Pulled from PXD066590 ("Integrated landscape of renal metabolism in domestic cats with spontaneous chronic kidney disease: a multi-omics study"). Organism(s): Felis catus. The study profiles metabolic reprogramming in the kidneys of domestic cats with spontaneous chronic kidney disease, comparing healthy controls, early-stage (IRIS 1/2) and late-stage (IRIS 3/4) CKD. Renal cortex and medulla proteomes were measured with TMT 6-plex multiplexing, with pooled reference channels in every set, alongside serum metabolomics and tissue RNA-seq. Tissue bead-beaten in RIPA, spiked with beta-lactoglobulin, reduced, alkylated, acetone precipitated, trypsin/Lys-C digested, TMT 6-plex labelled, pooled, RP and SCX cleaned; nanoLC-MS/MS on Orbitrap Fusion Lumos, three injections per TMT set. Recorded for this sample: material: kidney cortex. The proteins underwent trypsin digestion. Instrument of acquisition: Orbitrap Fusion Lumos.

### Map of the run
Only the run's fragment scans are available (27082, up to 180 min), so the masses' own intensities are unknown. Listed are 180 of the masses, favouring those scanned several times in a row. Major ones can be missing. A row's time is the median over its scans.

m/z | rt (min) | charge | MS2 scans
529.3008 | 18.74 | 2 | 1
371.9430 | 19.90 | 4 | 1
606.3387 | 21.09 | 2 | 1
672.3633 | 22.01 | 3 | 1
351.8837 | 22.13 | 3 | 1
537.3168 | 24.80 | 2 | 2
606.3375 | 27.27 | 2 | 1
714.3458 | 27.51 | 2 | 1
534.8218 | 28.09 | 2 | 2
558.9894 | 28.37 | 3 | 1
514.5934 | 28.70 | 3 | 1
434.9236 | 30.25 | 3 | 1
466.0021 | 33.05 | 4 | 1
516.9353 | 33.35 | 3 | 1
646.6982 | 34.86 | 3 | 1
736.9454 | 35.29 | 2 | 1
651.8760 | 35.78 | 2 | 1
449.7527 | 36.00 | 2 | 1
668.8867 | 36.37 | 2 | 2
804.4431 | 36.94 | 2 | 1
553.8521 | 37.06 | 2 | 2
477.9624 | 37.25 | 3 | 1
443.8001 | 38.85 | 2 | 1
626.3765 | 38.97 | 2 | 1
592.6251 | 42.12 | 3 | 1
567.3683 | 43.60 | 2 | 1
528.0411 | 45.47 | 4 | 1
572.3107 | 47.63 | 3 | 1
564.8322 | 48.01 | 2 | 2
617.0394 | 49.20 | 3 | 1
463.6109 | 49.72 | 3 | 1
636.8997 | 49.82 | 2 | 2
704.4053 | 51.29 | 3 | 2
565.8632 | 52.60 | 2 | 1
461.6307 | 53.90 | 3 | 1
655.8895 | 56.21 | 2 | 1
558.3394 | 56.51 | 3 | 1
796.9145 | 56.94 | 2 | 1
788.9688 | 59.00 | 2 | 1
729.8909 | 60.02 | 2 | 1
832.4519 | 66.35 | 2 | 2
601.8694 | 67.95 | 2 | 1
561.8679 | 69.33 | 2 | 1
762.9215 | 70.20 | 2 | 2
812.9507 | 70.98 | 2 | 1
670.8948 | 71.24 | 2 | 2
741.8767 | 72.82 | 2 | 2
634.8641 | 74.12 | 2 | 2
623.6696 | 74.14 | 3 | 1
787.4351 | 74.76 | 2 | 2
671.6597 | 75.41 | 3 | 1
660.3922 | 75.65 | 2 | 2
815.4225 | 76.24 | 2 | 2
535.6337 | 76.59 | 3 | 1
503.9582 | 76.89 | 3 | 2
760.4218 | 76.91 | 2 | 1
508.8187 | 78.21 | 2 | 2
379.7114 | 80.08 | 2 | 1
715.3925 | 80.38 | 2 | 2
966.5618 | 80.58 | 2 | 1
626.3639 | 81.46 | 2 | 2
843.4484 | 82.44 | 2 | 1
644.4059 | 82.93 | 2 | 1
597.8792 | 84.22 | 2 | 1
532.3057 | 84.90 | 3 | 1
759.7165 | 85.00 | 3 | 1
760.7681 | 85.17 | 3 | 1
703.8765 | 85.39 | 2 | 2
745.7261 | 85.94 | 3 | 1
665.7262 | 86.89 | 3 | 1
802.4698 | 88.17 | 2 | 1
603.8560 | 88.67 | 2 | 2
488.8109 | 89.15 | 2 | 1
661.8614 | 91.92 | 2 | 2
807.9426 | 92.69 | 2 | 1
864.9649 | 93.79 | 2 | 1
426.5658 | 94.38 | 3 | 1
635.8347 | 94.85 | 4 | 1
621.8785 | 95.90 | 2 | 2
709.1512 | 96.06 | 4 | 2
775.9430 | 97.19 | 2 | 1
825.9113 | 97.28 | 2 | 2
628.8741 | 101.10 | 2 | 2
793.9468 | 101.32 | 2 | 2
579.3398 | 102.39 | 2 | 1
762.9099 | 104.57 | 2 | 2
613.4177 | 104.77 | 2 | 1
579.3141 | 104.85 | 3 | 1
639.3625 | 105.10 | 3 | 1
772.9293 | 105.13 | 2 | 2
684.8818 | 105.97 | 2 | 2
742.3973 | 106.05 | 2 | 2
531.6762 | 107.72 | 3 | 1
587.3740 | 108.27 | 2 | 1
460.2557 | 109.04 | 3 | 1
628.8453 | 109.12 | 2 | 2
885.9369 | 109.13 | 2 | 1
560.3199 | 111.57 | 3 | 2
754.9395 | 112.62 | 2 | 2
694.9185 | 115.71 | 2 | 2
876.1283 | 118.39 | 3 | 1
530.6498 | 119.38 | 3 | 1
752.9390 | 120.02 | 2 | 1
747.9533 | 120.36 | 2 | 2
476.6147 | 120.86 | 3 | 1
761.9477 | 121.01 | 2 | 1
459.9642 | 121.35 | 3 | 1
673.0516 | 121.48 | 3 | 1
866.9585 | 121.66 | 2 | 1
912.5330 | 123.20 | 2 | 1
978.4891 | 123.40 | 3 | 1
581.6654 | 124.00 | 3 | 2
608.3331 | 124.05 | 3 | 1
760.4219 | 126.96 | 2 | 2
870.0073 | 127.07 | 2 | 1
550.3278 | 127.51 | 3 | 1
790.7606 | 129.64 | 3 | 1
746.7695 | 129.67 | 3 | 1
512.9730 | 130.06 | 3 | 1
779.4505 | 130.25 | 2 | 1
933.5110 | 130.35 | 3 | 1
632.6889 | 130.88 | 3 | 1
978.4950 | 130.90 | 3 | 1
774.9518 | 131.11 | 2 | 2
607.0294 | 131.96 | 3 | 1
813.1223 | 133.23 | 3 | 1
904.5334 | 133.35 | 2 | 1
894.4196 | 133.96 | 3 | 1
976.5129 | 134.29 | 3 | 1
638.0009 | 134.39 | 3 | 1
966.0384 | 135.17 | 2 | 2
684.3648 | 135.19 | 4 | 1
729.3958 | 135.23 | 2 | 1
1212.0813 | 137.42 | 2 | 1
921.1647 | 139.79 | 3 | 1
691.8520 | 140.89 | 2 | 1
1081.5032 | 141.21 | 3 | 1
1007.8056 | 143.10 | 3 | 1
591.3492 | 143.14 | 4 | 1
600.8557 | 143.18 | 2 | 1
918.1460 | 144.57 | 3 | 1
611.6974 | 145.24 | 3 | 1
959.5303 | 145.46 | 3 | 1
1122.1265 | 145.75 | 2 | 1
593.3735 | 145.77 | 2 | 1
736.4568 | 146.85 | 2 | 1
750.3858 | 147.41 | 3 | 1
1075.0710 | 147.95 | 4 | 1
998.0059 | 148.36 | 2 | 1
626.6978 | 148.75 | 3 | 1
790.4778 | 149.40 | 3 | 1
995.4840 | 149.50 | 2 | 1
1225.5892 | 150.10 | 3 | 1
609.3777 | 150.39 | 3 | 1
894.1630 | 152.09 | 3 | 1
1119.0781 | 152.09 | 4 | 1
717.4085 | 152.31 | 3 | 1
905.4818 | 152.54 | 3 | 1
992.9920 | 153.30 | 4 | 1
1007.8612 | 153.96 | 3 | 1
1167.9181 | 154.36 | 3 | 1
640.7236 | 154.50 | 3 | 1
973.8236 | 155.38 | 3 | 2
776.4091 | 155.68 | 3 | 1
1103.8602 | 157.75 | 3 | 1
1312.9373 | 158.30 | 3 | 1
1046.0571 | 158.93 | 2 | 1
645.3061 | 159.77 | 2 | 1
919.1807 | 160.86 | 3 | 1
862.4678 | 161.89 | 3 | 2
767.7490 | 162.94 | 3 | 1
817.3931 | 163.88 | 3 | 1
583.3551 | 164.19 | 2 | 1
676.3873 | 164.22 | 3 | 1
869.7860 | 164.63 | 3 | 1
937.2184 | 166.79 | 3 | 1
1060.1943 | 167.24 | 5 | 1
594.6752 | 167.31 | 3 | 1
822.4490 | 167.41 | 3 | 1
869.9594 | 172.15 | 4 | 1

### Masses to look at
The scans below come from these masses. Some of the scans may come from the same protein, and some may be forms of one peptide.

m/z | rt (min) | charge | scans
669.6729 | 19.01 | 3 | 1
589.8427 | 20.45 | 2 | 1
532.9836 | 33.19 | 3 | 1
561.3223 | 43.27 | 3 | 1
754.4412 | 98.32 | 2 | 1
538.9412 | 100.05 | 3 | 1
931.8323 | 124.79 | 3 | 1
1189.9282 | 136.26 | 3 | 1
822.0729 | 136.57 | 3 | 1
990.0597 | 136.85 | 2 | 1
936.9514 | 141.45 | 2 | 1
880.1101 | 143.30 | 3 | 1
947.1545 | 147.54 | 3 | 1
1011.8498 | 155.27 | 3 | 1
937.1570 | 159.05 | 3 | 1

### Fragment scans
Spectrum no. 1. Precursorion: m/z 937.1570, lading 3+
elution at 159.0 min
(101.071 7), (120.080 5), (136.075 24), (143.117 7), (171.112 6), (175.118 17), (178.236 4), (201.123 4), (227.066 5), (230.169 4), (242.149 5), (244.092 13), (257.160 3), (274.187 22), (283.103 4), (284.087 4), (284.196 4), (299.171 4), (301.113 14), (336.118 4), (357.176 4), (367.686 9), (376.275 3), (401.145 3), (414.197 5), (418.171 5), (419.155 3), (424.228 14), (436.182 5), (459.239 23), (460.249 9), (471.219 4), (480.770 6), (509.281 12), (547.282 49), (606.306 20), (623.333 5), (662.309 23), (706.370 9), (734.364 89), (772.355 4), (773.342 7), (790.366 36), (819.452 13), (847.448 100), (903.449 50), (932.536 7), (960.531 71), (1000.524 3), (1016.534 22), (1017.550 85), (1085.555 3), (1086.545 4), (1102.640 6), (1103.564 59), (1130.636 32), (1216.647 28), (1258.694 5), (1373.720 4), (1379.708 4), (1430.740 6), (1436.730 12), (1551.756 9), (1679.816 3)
Assigned peaks:
* 175.118 = y1+ +R
* 274.187 = y2+ +V
* 460.249 = y4+ +GE
* 547.282 = y5+ +S
* 662.309 = y6+ +D
* 790.366 = y7+ +Q
* 903.449 = y8+ +L
* 1016.534 = y9+ +L
* 1103.564 = y10+ +S
* 1216.647 = y11+ +L
* 1379.708 = y12+ +Y
* 1436.730 = y13+ +G
* 1551.756 = y14+ +D
* 1679.816 = y15+ +Q
* 459.239 = b2+ +[TMT6plex]-ND
* 606.306 = b3+ +F
* 734.364 = b4+ +Q
* 847.448 = b5+ +L
* 960.531 = b6+ +I
* 1017.550 = b7+ +G
* 1130.636 = b8+ +I
* 1258.694 = b9+ +Q
* 1373.720 = b10+ +D
* 1430.740 = b11+ +G
* 257.160 = y2-NH3+
* 772.355 = y7-H2O+
* 773.342 = y7-NH3+
* 1085.555 = y10-H2O+
* 1086.545 = y10-NH3+
* 1000.524 = b7-NH3+
* 706.370 = a4+
* 819.452 = a5+
* 932.536 = a6+
* 1102.640 = a8+
* 143.117 = int. IG-CO
* 171.112 = int. IG
* 201.123 = int. LS
* 242.149 = int. QL
* 244.092 = int. QD
* 284.196 = int. LIG
* 299.171 = int. GIQ
* 301.113 = int. QDG
* 336.118 = int. DGY
* 357.176 = int. IQD
* 414.197 = int. GIQD
* 101.071 = Q immonium
* 120.080 = F immonium
* 136.075 = Y immonium
* 230.169 = intact tag
Best candidate: [TMT6plex]-NDFQLIGIQDGYLSLLQDSGEVR
Match probability: 99%

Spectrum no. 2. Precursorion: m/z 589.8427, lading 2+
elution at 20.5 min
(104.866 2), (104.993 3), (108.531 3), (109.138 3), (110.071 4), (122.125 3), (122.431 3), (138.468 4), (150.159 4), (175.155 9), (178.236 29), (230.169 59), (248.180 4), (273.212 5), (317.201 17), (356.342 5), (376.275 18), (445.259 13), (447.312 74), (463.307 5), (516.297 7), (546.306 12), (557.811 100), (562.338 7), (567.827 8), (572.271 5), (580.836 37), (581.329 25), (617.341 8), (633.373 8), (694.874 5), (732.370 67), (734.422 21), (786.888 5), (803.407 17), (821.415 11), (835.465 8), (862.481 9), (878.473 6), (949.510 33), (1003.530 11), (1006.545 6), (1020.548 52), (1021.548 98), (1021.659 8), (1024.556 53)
Assigned peaks:
* 376.275 = y1+ +K[TMT6plex]
* 447.312 = y2+ +A
* 562.338 = y3+ +D
* 633.373 = y4+ +A
* 734.422 = y5+ +T
* 862.481 = y6+ +Q
* 317.201 = b1+ +[TMT6plex]-S
* 445.259 = b2+ +Q
* 546.306 = b3+ +T
* 617.341 = b4+ +A
* 732.370 = b5+ +D
* 803.407 = b6+ +A
* 580.836 = precursor-H2O++
* 581.329 = precursor-NH3++
* 230.169 = intact tag
Best candidate: [TMT6plex]-SQTADAK[TMT6plex]
Match probability: 99%

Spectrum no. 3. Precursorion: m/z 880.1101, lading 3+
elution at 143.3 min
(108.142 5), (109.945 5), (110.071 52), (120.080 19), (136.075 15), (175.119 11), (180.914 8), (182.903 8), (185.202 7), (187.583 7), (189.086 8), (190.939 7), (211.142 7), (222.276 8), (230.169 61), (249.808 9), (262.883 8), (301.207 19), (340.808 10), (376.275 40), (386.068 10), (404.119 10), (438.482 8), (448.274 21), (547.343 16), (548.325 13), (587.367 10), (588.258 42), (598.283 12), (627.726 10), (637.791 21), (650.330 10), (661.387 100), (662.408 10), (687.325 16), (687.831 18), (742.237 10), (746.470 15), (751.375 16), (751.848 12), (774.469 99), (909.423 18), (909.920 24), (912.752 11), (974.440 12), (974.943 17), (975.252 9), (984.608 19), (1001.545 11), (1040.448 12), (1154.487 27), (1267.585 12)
Assigned peaks:
* 175.119 = y1+ +R
* 650.330 = y5+
* 751.375 = y6+ +T
* 1040.448 = y8+ +C[Carbamidomethyl]E
* 1154.487 = y9+ +N
* 1267.585 = y10+ +L
* 301.207 = b1+ +[TMT6plex]-A
* 448.274 = b2+ +F
* 547.343 = b3+ +V
* 661.387 = b4+ +N
* 774.469 = b5+ +L
* 984.608 = b7+ +PL
* 746.470 = a5+
* 404.119 = int. NC[Carbamidomethyl]E
* 598.283 = int. PLNTGD
* 120.080 = F immonium
* 230.169 = intact tag
Best candidate: [TMT6plex]-AFVNLPLNTGDLNC[Carbamidomethyl]ETC[Carbamidomethyl]TITR
Match probability: 99%

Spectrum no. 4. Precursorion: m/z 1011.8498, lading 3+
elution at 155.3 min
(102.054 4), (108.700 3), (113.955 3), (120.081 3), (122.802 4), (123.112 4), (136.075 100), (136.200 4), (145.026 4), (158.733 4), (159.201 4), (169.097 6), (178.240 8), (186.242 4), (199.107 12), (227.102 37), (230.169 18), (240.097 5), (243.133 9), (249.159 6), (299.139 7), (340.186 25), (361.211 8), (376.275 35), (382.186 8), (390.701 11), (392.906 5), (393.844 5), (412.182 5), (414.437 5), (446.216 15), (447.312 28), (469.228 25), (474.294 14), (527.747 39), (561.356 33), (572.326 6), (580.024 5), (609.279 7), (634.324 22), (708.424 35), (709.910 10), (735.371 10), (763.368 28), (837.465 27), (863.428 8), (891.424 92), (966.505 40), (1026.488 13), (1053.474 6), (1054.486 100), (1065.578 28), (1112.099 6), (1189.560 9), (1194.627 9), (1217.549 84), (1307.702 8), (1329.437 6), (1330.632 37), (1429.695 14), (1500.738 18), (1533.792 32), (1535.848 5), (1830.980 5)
Assigned peaks:
* 376.275 = y1+ +K[TMT6plex]
* 447.312 = y2+ +A
* 561.356 = y3+ +N
* 708.424 = y4+ +F
* 837.465 = y5+ +E
* 966.505 = y6+ +E
* 1065.578 = y7+ +V
* 1194.627 = y8+ +E
* 1307.702 = y9+ +L
* 1533.792 = y11+ +PE
* 361.211 = b1+ +[TMT6plex]-M
* 474.294 = b2+ +L
* 634.324 = b3+ +C[Carbamidomethyl]
* 763.368 = b4+ +E
* 891.424 = b5+ +Q
* 1054.486 = b6+ +Y
* 1217.549 = b7+ +Y
* 1330.632 = b8+ +L
* 1429.695 = b9+ +V
* 1500.738 = b10+ +A
* 735.371 = a4+
* 863.428 = a5+
* 1026.488 = a6+
* 1189.560 = a7+
* 169.097 = int. AP
* 199.107 = int. PE-CO
* 227.102 = int. PE
* 243.133 = int. EL
* 340.186 = int. PEL
* 469.228 = int. PELE
* 102.054 = E immonium
* 120.081 = F immonium
* 136.075 = Y immonium
* 230.169 = intact tag
Best candidate: [TMT6plex]-MLC[Carbamidomethyl]EQYYLVAPELEVEEFNAK[TMT6plex]
Match probability: 99%

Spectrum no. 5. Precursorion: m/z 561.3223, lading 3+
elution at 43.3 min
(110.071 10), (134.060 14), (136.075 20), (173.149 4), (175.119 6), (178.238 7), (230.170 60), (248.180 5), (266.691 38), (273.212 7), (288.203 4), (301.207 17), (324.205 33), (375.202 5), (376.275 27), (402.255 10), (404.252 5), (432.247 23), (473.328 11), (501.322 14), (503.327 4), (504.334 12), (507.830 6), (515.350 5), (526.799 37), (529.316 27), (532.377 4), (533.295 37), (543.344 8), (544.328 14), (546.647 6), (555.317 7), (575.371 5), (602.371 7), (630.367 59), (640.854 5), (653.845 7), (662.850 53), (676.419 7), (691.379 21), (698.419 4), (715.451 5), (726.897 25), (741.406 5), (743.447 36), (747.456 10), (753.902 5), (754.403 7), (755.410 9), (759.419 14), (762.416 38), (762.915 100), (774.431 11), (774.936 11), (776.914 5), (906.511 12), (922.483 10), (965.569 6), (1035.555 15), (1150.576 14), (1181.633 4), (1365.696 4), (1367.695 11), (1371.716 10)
Assigned peaks:
* 376.275 = y1+ +K[TMT6plex]
* 532.377 = y2+ +R
* 266.691 = y2++
* 324.205 = y3++ +D
* 526.799 = y6++ +LYE
* 1181.633 = y7+ +E
* 640.854 = y8++ +V
* 691.379 = y9++ +T
* 301.207 = b1+ +[TMT6plex]-A
* 402.255 = b2+ +T
* 501.322 = b3+ +V
* 630.367 = b4+ +E
* 743.447 = b5+ +L
* 906.511 = b6+ +Y
* 1035.555 = b7+ +E
* 1150.576 = b8+ +D
* 653.845 = b9++ +R
* 515.350 = y2-NH3+
* 759.419 = y4-NH3+
* 922.483 = y5-NH3+
* 273.212 = a1+
* 473.328 = a3+
* 602.371 = a4+
* 715.451 = a5+
* 555.317 = precursor-H2O+++
* 136.075 = Y immonium
* 230.170 = intact tag
Best candidate: [TMT6plex]-ATVELYEDRK[TMT6plex]
Match probability: 99%

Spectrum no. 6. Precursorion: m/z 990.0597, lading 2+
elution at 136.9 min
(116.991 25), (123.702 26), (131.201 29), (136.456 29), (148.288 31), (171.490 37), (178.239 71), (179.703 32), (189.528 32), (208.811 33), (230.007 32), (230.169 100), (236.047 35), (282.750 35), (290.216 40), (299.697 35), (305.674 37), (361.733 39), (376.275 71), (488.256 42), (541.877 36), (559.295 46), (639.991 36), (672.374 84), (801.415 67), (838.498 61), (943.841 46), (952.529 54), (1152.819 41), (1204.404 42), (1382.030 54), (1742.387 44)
Assigned peaks: -
Best candidate: no confident match

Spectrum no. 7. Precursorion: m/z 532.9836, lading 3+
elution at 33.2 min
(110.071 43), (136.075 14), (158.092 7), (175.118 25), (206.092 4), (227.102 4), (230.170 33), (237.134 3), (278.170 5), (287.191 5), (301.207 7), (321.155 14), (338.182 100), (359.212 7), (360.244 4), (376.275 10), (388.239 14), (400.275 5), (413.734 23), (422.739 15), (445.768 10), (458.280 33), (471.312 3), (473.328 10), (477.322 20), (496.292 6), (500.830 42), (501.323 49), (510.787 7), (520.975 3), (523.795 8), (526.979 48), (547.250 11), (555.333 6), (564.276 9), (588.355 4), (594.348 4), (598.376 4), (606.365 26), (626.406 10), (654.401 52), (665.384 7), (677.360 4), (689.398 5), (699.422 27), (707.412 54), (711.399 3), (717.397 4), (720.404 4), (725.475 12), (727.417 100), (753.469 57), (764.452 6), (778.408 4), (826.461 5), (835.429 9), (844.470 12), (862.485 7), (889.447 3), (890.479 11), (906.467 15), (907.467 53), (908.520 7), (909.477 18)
Assigned peaks:
* 376.275 = y1+ +K[TMT6plex]
* 477.322 = y2+ +T
* 606.365 = y3+ +E
* 707.412 = y4+ +T
* 844.470 = y5+ +H
* 422.739 = y5++
* 359.212 = b1+ +[TMT6plex]-E
* 458.280 = b2+ +V
* 555.333 = b3+ +P
* 654.401 = b4+ +V
* 753.469 = b5+ +V
* 445.768 = b6++ +H
* 496.292 = b7++ +T
* 588.355 = y3-H2O+
* 689.398 = y4-H2O+
* 826.461 = y5-H2O+
* 413.734 = y5-H2O++
* 626.406 = a4+
* 725.475 = a5+
* 526.979 = precursor-H2O+++
* 338.182 = int. VHT
* 110.071 = H immonium
* 230.170 = intact tag
Best candidate: [TMT6plex]-EVPVVHTETK[TMT6plex]
Match probability: 99%

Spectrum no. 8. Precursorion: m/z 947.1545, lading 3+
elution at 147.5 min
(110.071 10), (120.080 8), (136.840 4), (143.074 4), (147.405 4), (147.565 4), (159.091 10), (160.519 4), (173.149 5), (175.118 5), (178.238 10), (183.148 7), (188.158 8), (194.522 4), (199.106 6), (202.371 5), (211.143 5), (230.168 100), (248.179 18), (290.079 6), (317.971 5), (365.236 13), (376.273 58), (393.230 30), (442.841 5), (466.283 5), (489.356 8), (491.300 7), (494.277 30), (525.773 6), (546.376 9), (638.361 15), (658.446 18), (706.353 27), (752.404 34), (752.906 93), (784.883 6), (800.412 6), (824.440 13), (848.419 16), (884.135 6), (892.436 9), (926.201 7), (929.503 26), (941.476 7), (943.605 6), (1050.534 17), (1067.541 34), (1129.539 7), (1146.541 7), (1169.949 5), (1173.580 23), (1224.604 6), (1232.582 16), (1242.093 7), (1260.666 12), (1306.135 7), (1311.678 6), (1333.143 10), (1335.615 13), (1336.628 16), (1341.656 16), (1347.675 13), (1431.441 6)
Assigned peaks:
* 376.273 = y1+ +K[TMT6plex]
* 491.300 = y2+ +D
* 638.361 = y3+ +F
* 824.440 = y4+ +W
* 1050.534 = y6+ +PE
* 525.773 = y6++
* 1260.666 = y8+ +PL
* 752.404 = y10++ +SR
* 393.230 = b1+ +[TMT6plex]-Y
* 494.277 = b2+ +T
* 706.353 = b4+ +PD
* 892.436 = b5+ +W
* 1335.615 = b9+
* 365.236 = a1+
* 466.283 = a2+
* 120.080 = F immonium
* 159.091 = W immonium
* 230.168 = intact tag
* 752.906 = y10++ M+1
* 1336.628 = b9+ M+1
Best candidate: [TMT6plex]-YTPDWQSLDSRPLPEWFDK[TMT6plex] at M+1
Match probability: 90%
Other candidates: [TMT6plex]-YTPDWQ[Deamidated]SLDSRPLPEWFDK[TMT6plex], probability 10%
Either deamidation, or the instrument picked a heavier isotope.

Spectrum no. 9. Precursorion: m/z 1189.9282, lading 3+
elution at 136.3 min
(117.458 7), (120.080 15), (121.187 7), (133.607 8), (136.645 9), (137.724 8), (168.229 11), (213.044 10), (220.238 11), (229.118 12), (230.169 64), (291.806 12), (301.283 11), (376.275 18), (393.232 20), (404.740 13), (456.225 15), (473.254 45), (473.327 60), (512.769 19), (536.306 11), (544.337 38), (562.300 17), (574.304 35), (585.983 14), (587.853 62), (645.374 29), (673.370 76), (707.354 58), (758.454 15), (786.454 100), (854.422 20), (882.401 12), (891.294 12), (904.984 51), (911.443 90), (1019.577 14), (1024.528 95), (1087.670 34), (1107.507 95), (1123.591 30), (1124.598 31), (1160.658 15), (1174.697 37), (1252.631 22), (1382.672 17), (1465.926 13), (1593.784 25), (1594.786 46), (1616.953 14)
Assigned peaks:
* 376.275 = y1+ +K[TMT6plex]
* 473.327 = y2+ +P
* 1087.670 = y5+ +PC[Carbamidomethyl]K[TMT6plex]
* 544.337 = y5++
* 1174.697 = y6+ +S
* 587.853 = y6++
* 904.984 = y12++
* 393.232 = b1+ +[TMT6plex]-Y
* 707.354 = b4+ +AQD
* 854.422 = b5+ +F
* 911.443 = b6+ +G
* 1024.528 = b7+ +L
* 1123.591 = b8+ +V
* 1252.631 = b9+ +E
* 229.118 = int. VE
* 120.080 = F immonium
* 230.169 = intact tag
* 1124.598 = b8+ M+1
Best candidate: [TMT6plex]-YAQDFGLVEEAC[Carbamidomethyl]FPYTGTDSPC[Carbamidomethyl]K[TMT6plex]PK[TMT6plex]
Match probability: 99%

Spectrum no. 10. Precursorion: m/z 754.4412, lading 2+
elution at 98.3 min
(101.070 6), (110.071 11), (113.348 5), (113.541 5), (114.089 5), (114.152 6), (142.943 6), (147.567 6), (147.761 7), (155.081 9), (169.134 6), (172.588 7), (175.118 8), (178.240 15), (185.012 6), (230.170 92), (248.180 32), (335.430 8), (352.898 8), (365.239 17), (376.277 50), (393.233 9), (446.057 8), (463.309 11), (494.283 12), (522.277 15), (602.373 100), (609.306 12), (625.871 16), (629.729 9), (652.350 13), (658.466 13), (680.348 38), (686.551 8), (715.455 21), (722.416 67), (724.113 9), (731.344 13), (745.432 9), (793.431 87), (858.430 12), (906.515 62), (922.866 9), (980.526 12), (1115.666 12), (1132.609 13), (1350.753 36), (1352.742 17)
Assigned peaks:
* 376.277 = y1+ +K[TMT6plex]
* 602.373 = y3+ +PE
* 715.455 = y4+ +L
* 1115.666 = y8+
* 393.233 = b1+ +[TMT6plex]-Y
* 522.277 = b2+ +E
* 609.306 = b3+ +S
* 680.348 = b4+ +A
* 793.431 = b5+ +L
* 906.515 = b6+ +L
* 1132.609 = b8+ +PE
* 365.239 = a1+
* 494.283 = a2+
* 652.350 = a4+
* 745.432 = precursor-H2O++
* 230.170 = intact tag
Best candidate: [TMT6plex]-YESALLPEK[TMT6plex]
Match probability: 99%

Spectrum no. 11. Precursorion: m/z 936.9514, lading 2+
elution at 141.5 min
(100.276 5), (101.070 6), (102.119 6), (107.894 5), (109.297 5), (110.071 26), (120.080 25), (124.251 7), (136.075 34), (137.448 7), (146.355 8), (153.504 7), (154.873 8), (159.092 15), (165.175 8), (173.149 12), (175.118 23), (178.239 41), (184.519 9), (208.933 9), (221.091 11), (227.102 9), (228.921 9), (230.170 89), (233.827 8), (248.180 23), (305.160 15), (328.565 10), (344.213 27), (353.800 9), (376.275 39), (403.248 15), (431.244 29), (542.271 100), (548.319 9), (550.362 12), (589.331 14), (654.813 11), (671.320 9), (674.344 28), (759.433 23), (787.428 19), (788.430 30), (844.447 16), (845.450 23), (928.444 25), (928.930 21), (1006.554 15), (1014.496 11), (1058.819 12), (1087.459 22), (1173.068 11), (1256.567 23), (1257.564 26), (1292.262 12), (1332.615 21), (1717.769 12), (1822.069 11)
Assigned peaks:
* 175.118 = y1+ +R
* 542.271 = y4+ +GYF
* 1256.567 = y11+
* 344.213 = b1+ +[TMT6plex]-N
* 431.244 = b2+ +S
* 674.344 = b4+ +WG
* 787.428 = b5+ +I
* 844.447 = b6+ +G
* 305.160 = y2-NH3+
* 403.248 = a2+
* 589.331 = a3+
* 759.433 = a5+
* 120.080 = F immonium
* 136.075 = Y immonium
* 159.092 = W immonium
* 230.170 = intact tag
* 1257.564 = y11+ M+1
Best candidate: [TMT6plex]-NSWGIGWGEDGYFR
Match probability: 98%

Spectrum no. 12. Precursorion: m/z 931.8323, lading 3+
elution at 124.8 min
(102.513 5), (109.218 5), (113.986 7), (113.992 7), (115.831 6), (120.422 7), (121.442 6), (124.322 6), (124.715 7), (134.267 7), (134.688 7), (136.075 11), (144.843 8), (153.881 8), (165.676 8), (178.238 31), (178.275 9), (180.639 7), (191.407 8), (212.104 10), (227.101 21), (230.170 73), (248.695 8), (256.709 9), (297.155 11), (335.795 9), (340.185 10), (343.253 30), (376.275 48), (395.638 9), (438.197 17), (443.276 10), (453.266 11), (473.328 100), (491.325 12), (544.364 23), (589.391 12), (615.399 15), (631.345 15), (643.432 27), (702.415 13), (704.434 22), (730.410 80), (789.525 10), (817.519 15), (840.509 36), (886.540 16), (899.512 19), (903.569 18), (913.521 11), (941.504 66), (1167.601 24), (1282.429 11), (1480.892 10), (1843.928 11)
Assigned peaks:
* 376.275 = y1+ +K[TMT6plex]
* 473.328 = y2+ +P
* 544.364 = y3+ +A
* 615.399 = y4+ +A
* 840.509 = y6+ +PQ
* 343.253 = b1+ +[TMT6plex]-L
* 631.345 = b3+ +QC[Carbamidomethyl]
* 730.410 = b4+ +V
* 941.504 = b6+ +PN
* 1167.601 = b8+ +PE
* 702.415 = a4+
* 212.104 = int. PN
* 227.101 = int. PE
* 297.155 = int. PQA
* 340.185 = int. PEL
* 438.197 = int. PNPE
* 453.266 = int. PELL
* 230.170 = intact tag
Best candidate: [TMT6plex]-LQC[Carbamidomethyl]VPNPELLQTEDSPQAAPK[TMT6plex]
Match probability: 99%

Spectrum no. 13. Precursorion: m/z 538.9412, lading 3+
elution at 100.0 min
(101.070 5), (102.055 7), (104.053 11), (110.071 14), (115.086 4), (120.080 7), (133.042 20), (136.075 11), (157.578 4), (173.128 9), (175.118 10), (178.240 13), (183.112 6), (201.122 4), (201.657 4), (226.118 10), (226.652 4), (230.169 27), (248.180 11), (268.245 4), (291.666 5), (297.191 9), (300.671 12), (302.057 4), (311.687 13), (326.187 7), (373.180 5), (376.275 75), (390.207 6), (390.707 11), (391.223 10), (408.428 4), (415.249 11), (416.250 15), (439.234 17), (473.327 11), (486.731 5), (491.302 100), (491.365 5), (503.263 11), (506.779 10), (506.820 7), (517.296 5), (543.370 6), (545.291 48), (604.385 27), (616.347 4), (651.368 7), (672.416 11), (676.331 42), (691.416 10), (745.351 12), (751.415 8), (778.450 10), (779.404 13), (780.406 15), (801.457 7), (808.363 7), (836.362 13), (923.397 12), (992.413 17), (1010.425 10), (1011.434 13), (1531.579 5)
Assigned peaks:
* 376.275 = y1+ +K[TMT6plex]
* 491.302 = y2+ +D
* 604.385 = y3+ +I
* 691.416 = y4+ +S
* 778.450 = y5+ +S
* 416.250 = b1+ +[TMT6plex]-W
* 545.291 = b2+ +E
* 676.331 = b3+ +M
* 836.362 = b4+ +C[Carbamidomethyl]
* 923.397 = b5+ +S
* 1010.425 = b6+ +S
* 992.413 = b6-H2O+
* 517.296 = a2+
* 808.363 = a4+
* 173.128 = int. SI-CO
* 183.112 = int. SI-H2O
* 201.122 = int. SI
* 102.055 = E immonium
* 104.053 = M immonium
* 133.042 = C(cam) immonium
* 230.169 = intact tag
* 1011.434 = b6+ M+1
Best candidate: [TMT6plex]-WEMC[Carbamidomethyl]SSIDK[TMT6plex] at M+1
Match probability: 99%

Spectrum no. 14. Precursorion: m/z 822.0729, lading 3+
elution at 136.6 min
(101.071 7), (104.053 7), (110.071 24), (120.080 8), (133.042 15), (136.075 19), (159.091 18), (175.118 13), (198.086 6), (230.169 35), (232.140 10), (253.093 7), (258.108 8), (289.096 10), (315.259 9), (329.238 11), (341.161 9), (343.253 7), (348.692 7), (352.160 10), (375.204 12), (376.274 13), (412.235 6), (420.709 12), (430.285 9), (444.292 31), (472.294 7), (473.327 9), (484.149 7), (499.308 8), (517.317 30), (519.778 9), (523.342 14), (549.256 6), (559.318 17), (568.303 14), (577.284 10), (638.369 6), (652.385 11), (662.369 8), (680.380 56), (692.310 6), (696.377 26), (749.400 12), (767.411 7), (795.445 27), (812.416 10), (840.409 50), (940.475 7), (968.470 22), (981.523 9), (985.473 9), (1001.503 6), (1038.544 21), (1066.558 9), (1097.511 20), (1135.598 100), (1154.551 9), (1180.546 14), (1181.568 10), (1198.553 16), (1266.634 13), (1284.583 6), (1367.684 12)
Assigned peaks:
* 175.118 = y1+ +R
* 232.140 = y2+ +G
* 444.292 = y4+ +VL
* 559.318 = y5+ +D
* 696.377 = y6+ +H
* 348.692 = y6++
* 795.445 = y7+ +V
* 981.523 = y8+ +W
* 1038.544 = y9+ +G
* 519.778 = y9++
* 1135.598 = y10+ +P
* 568.303 = y10++
* 1266.634 = y11+ +M
* 1367.684 = y12+ +T
* 329.238 = b1+ +[TMT6plex]-V
* 430.285 = b2+ +T
* 517.317 = b3+ +S
* 680.380 = b4+ +Y
* 840.409 = b5+ +C[Carbamidomethyl]
* 968.470 = b6+ +Q
* 1097.511 = b7+ +E
* 1198.553 = b8+ +T
* 499.308 = b3-H2O+
* 662.369 = b4-H2O+
* 1180.546 = b8-H2O+
* 652.385 = a4+
* 812.416 = a5+
* 940.475 = a6+
* 253.093 = int. HD
* 258.108 = int. QE
* 289.096 = int. C[Carbamidomethyl]Q
* 341.161 = int. PGW
* 352.160 = int. VHD
* 577.284 = int. PGWVH
* 692.310 = int. PGWVHD
* 101.071 = Q immonium
* 104.053 = M immonium
* 110.071 = H immonium
* 133.042 = C(cam) immonium
* 136.075 = Y immonium
* 159.091 = W immonium
* 230.169 = intact tag
Best candidate: [TMT6plex]-VTSYC[Carbamidomethyl]QETMPGWVHDVLGR
Match probability: 99%

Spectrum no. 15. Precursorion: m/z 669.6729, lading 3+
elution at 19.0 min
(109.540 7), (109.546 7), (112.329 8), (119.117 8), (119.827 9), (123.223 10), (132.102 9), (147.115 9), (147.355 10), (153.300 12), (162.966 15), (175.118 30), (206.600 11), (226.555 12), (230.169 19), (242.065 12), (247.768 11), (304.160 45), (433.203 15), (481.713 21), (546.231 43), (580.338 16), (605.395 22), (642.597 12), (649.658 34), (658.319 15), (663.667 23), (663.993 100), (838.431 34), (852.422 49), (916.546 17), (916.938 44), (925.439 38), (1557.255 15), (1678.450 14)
Assigned peaks:
* 175.118 = y1+ +R
* 304.160 = y2+ +E
* 433.203 = y3+ +E
* 481.713 = y7++
* 546.231 = y8++ +E
* 916.546 = b4+
* 852.422 = b10++
* 916.938 = b11++ +E
* 663.667 = precursor-H2O+++
* 663.993 = precursor-NH3+++
* 230.169 = intact tag
Best candidate: [TMT6plex]-K[TMT6plex]AEEERDEEEER
Match probability: 60%
Other candidates: something unlisted, probability 40%

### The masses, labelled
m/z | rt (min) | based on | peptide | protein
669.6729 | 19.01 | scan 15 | [TMT6plex]-K[TMT6plex]AEEERDEEEER (uncertain) | EPB41L3, if the peptide is right
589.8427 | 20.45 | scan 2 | [TMT6plex]-SQTADAK[TMT6plex] | ITIH2
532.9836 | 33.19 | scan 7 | [TMT6plex]-EVPVVHTETK[TMT6plex] | EPB41L3
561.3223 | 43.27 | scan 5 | [TMT6plex]-ATVELYEDRK[TMT6plex] | PDK3
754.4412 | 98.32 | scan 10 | [TMT6plex]-YESALLPEK[TMT6plex] | TMEM126A
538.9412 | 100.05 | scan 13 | [TMT6plex]-WEMC[Carbamidomethyl]SSIDK[TMT6plex] at M+1 | FUCA1
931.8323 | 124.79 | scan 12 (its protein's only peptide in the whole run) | [TMT6plex]-LQC[Carbamidomethyl]VPNPELLQTEDSPQAAPK[TMT6plex] | VAC14 (rests on one peptide)
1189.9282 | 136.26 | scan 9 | [TMT6plex]-YAQDFGLVEEAC[Carbamidomethyl]FPYTGTDSPC[Carbamidomethyl]K[TMT6plex]PK[TMT6plex] | CTSC
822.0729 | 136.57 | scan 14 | [TMT6plex]-VTSYC[Carbamidomethyl]QETMPGWVHDVLGR | CTSC
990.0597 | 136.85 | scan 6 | unassigned | -
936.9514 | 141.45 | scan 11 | [TMT6plex]-NSWGIGWGEDGYFR | CTSC
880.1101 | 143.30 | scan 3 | [TMT6plex]-AFVNLPLNTGDLNC[Carbamidomethyl]ETC[Carbamidomethyl]TITR | TMEM126A
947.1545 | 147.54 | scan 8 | [TMT6plex]-YTPDWQSLDSRPLPEWFDK[TMT6plex] at M+1 | FUCA1
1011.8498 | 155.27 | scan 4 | [TMT6plex]-MLC[Carbamidomethyl]EQYYLVAPELEVEEFNAK[TMT6plex] | PDK3
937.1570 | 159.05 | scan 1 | [TMT6plex]-NDFQLIGIQDGYLSLLQDSGEVR | EIF5A

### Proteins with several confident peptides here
- Scans 3 and 10: 2 peptides of Transmembrane protein 126A (TMEM126A, A0ABI7Z9V1). These scans cover residues 93-113 and 141-149 of its 203 residues.
- Scans 4 and 5: 2 peptides of Protein-serine/threonine kinase (PDK3, A0ABI7YB08). These scans cover residues 206-226 and 255-264 of its 415 residues.
- Scans 8 and 13: 2 peptides of Alpha-L-fucosidase (FUCA1, A0ABI8ANH3). These scans cover residues 32-50 and 288-296 of its 461 residues.
- Scans 9, 11 and 14: 3 peptides of Dipeptidyl peptidase 1 (CTSC, A0ABI7Y3X7). These scans cover residues 114-132, 310-334 and 427-440 of its 463 residues.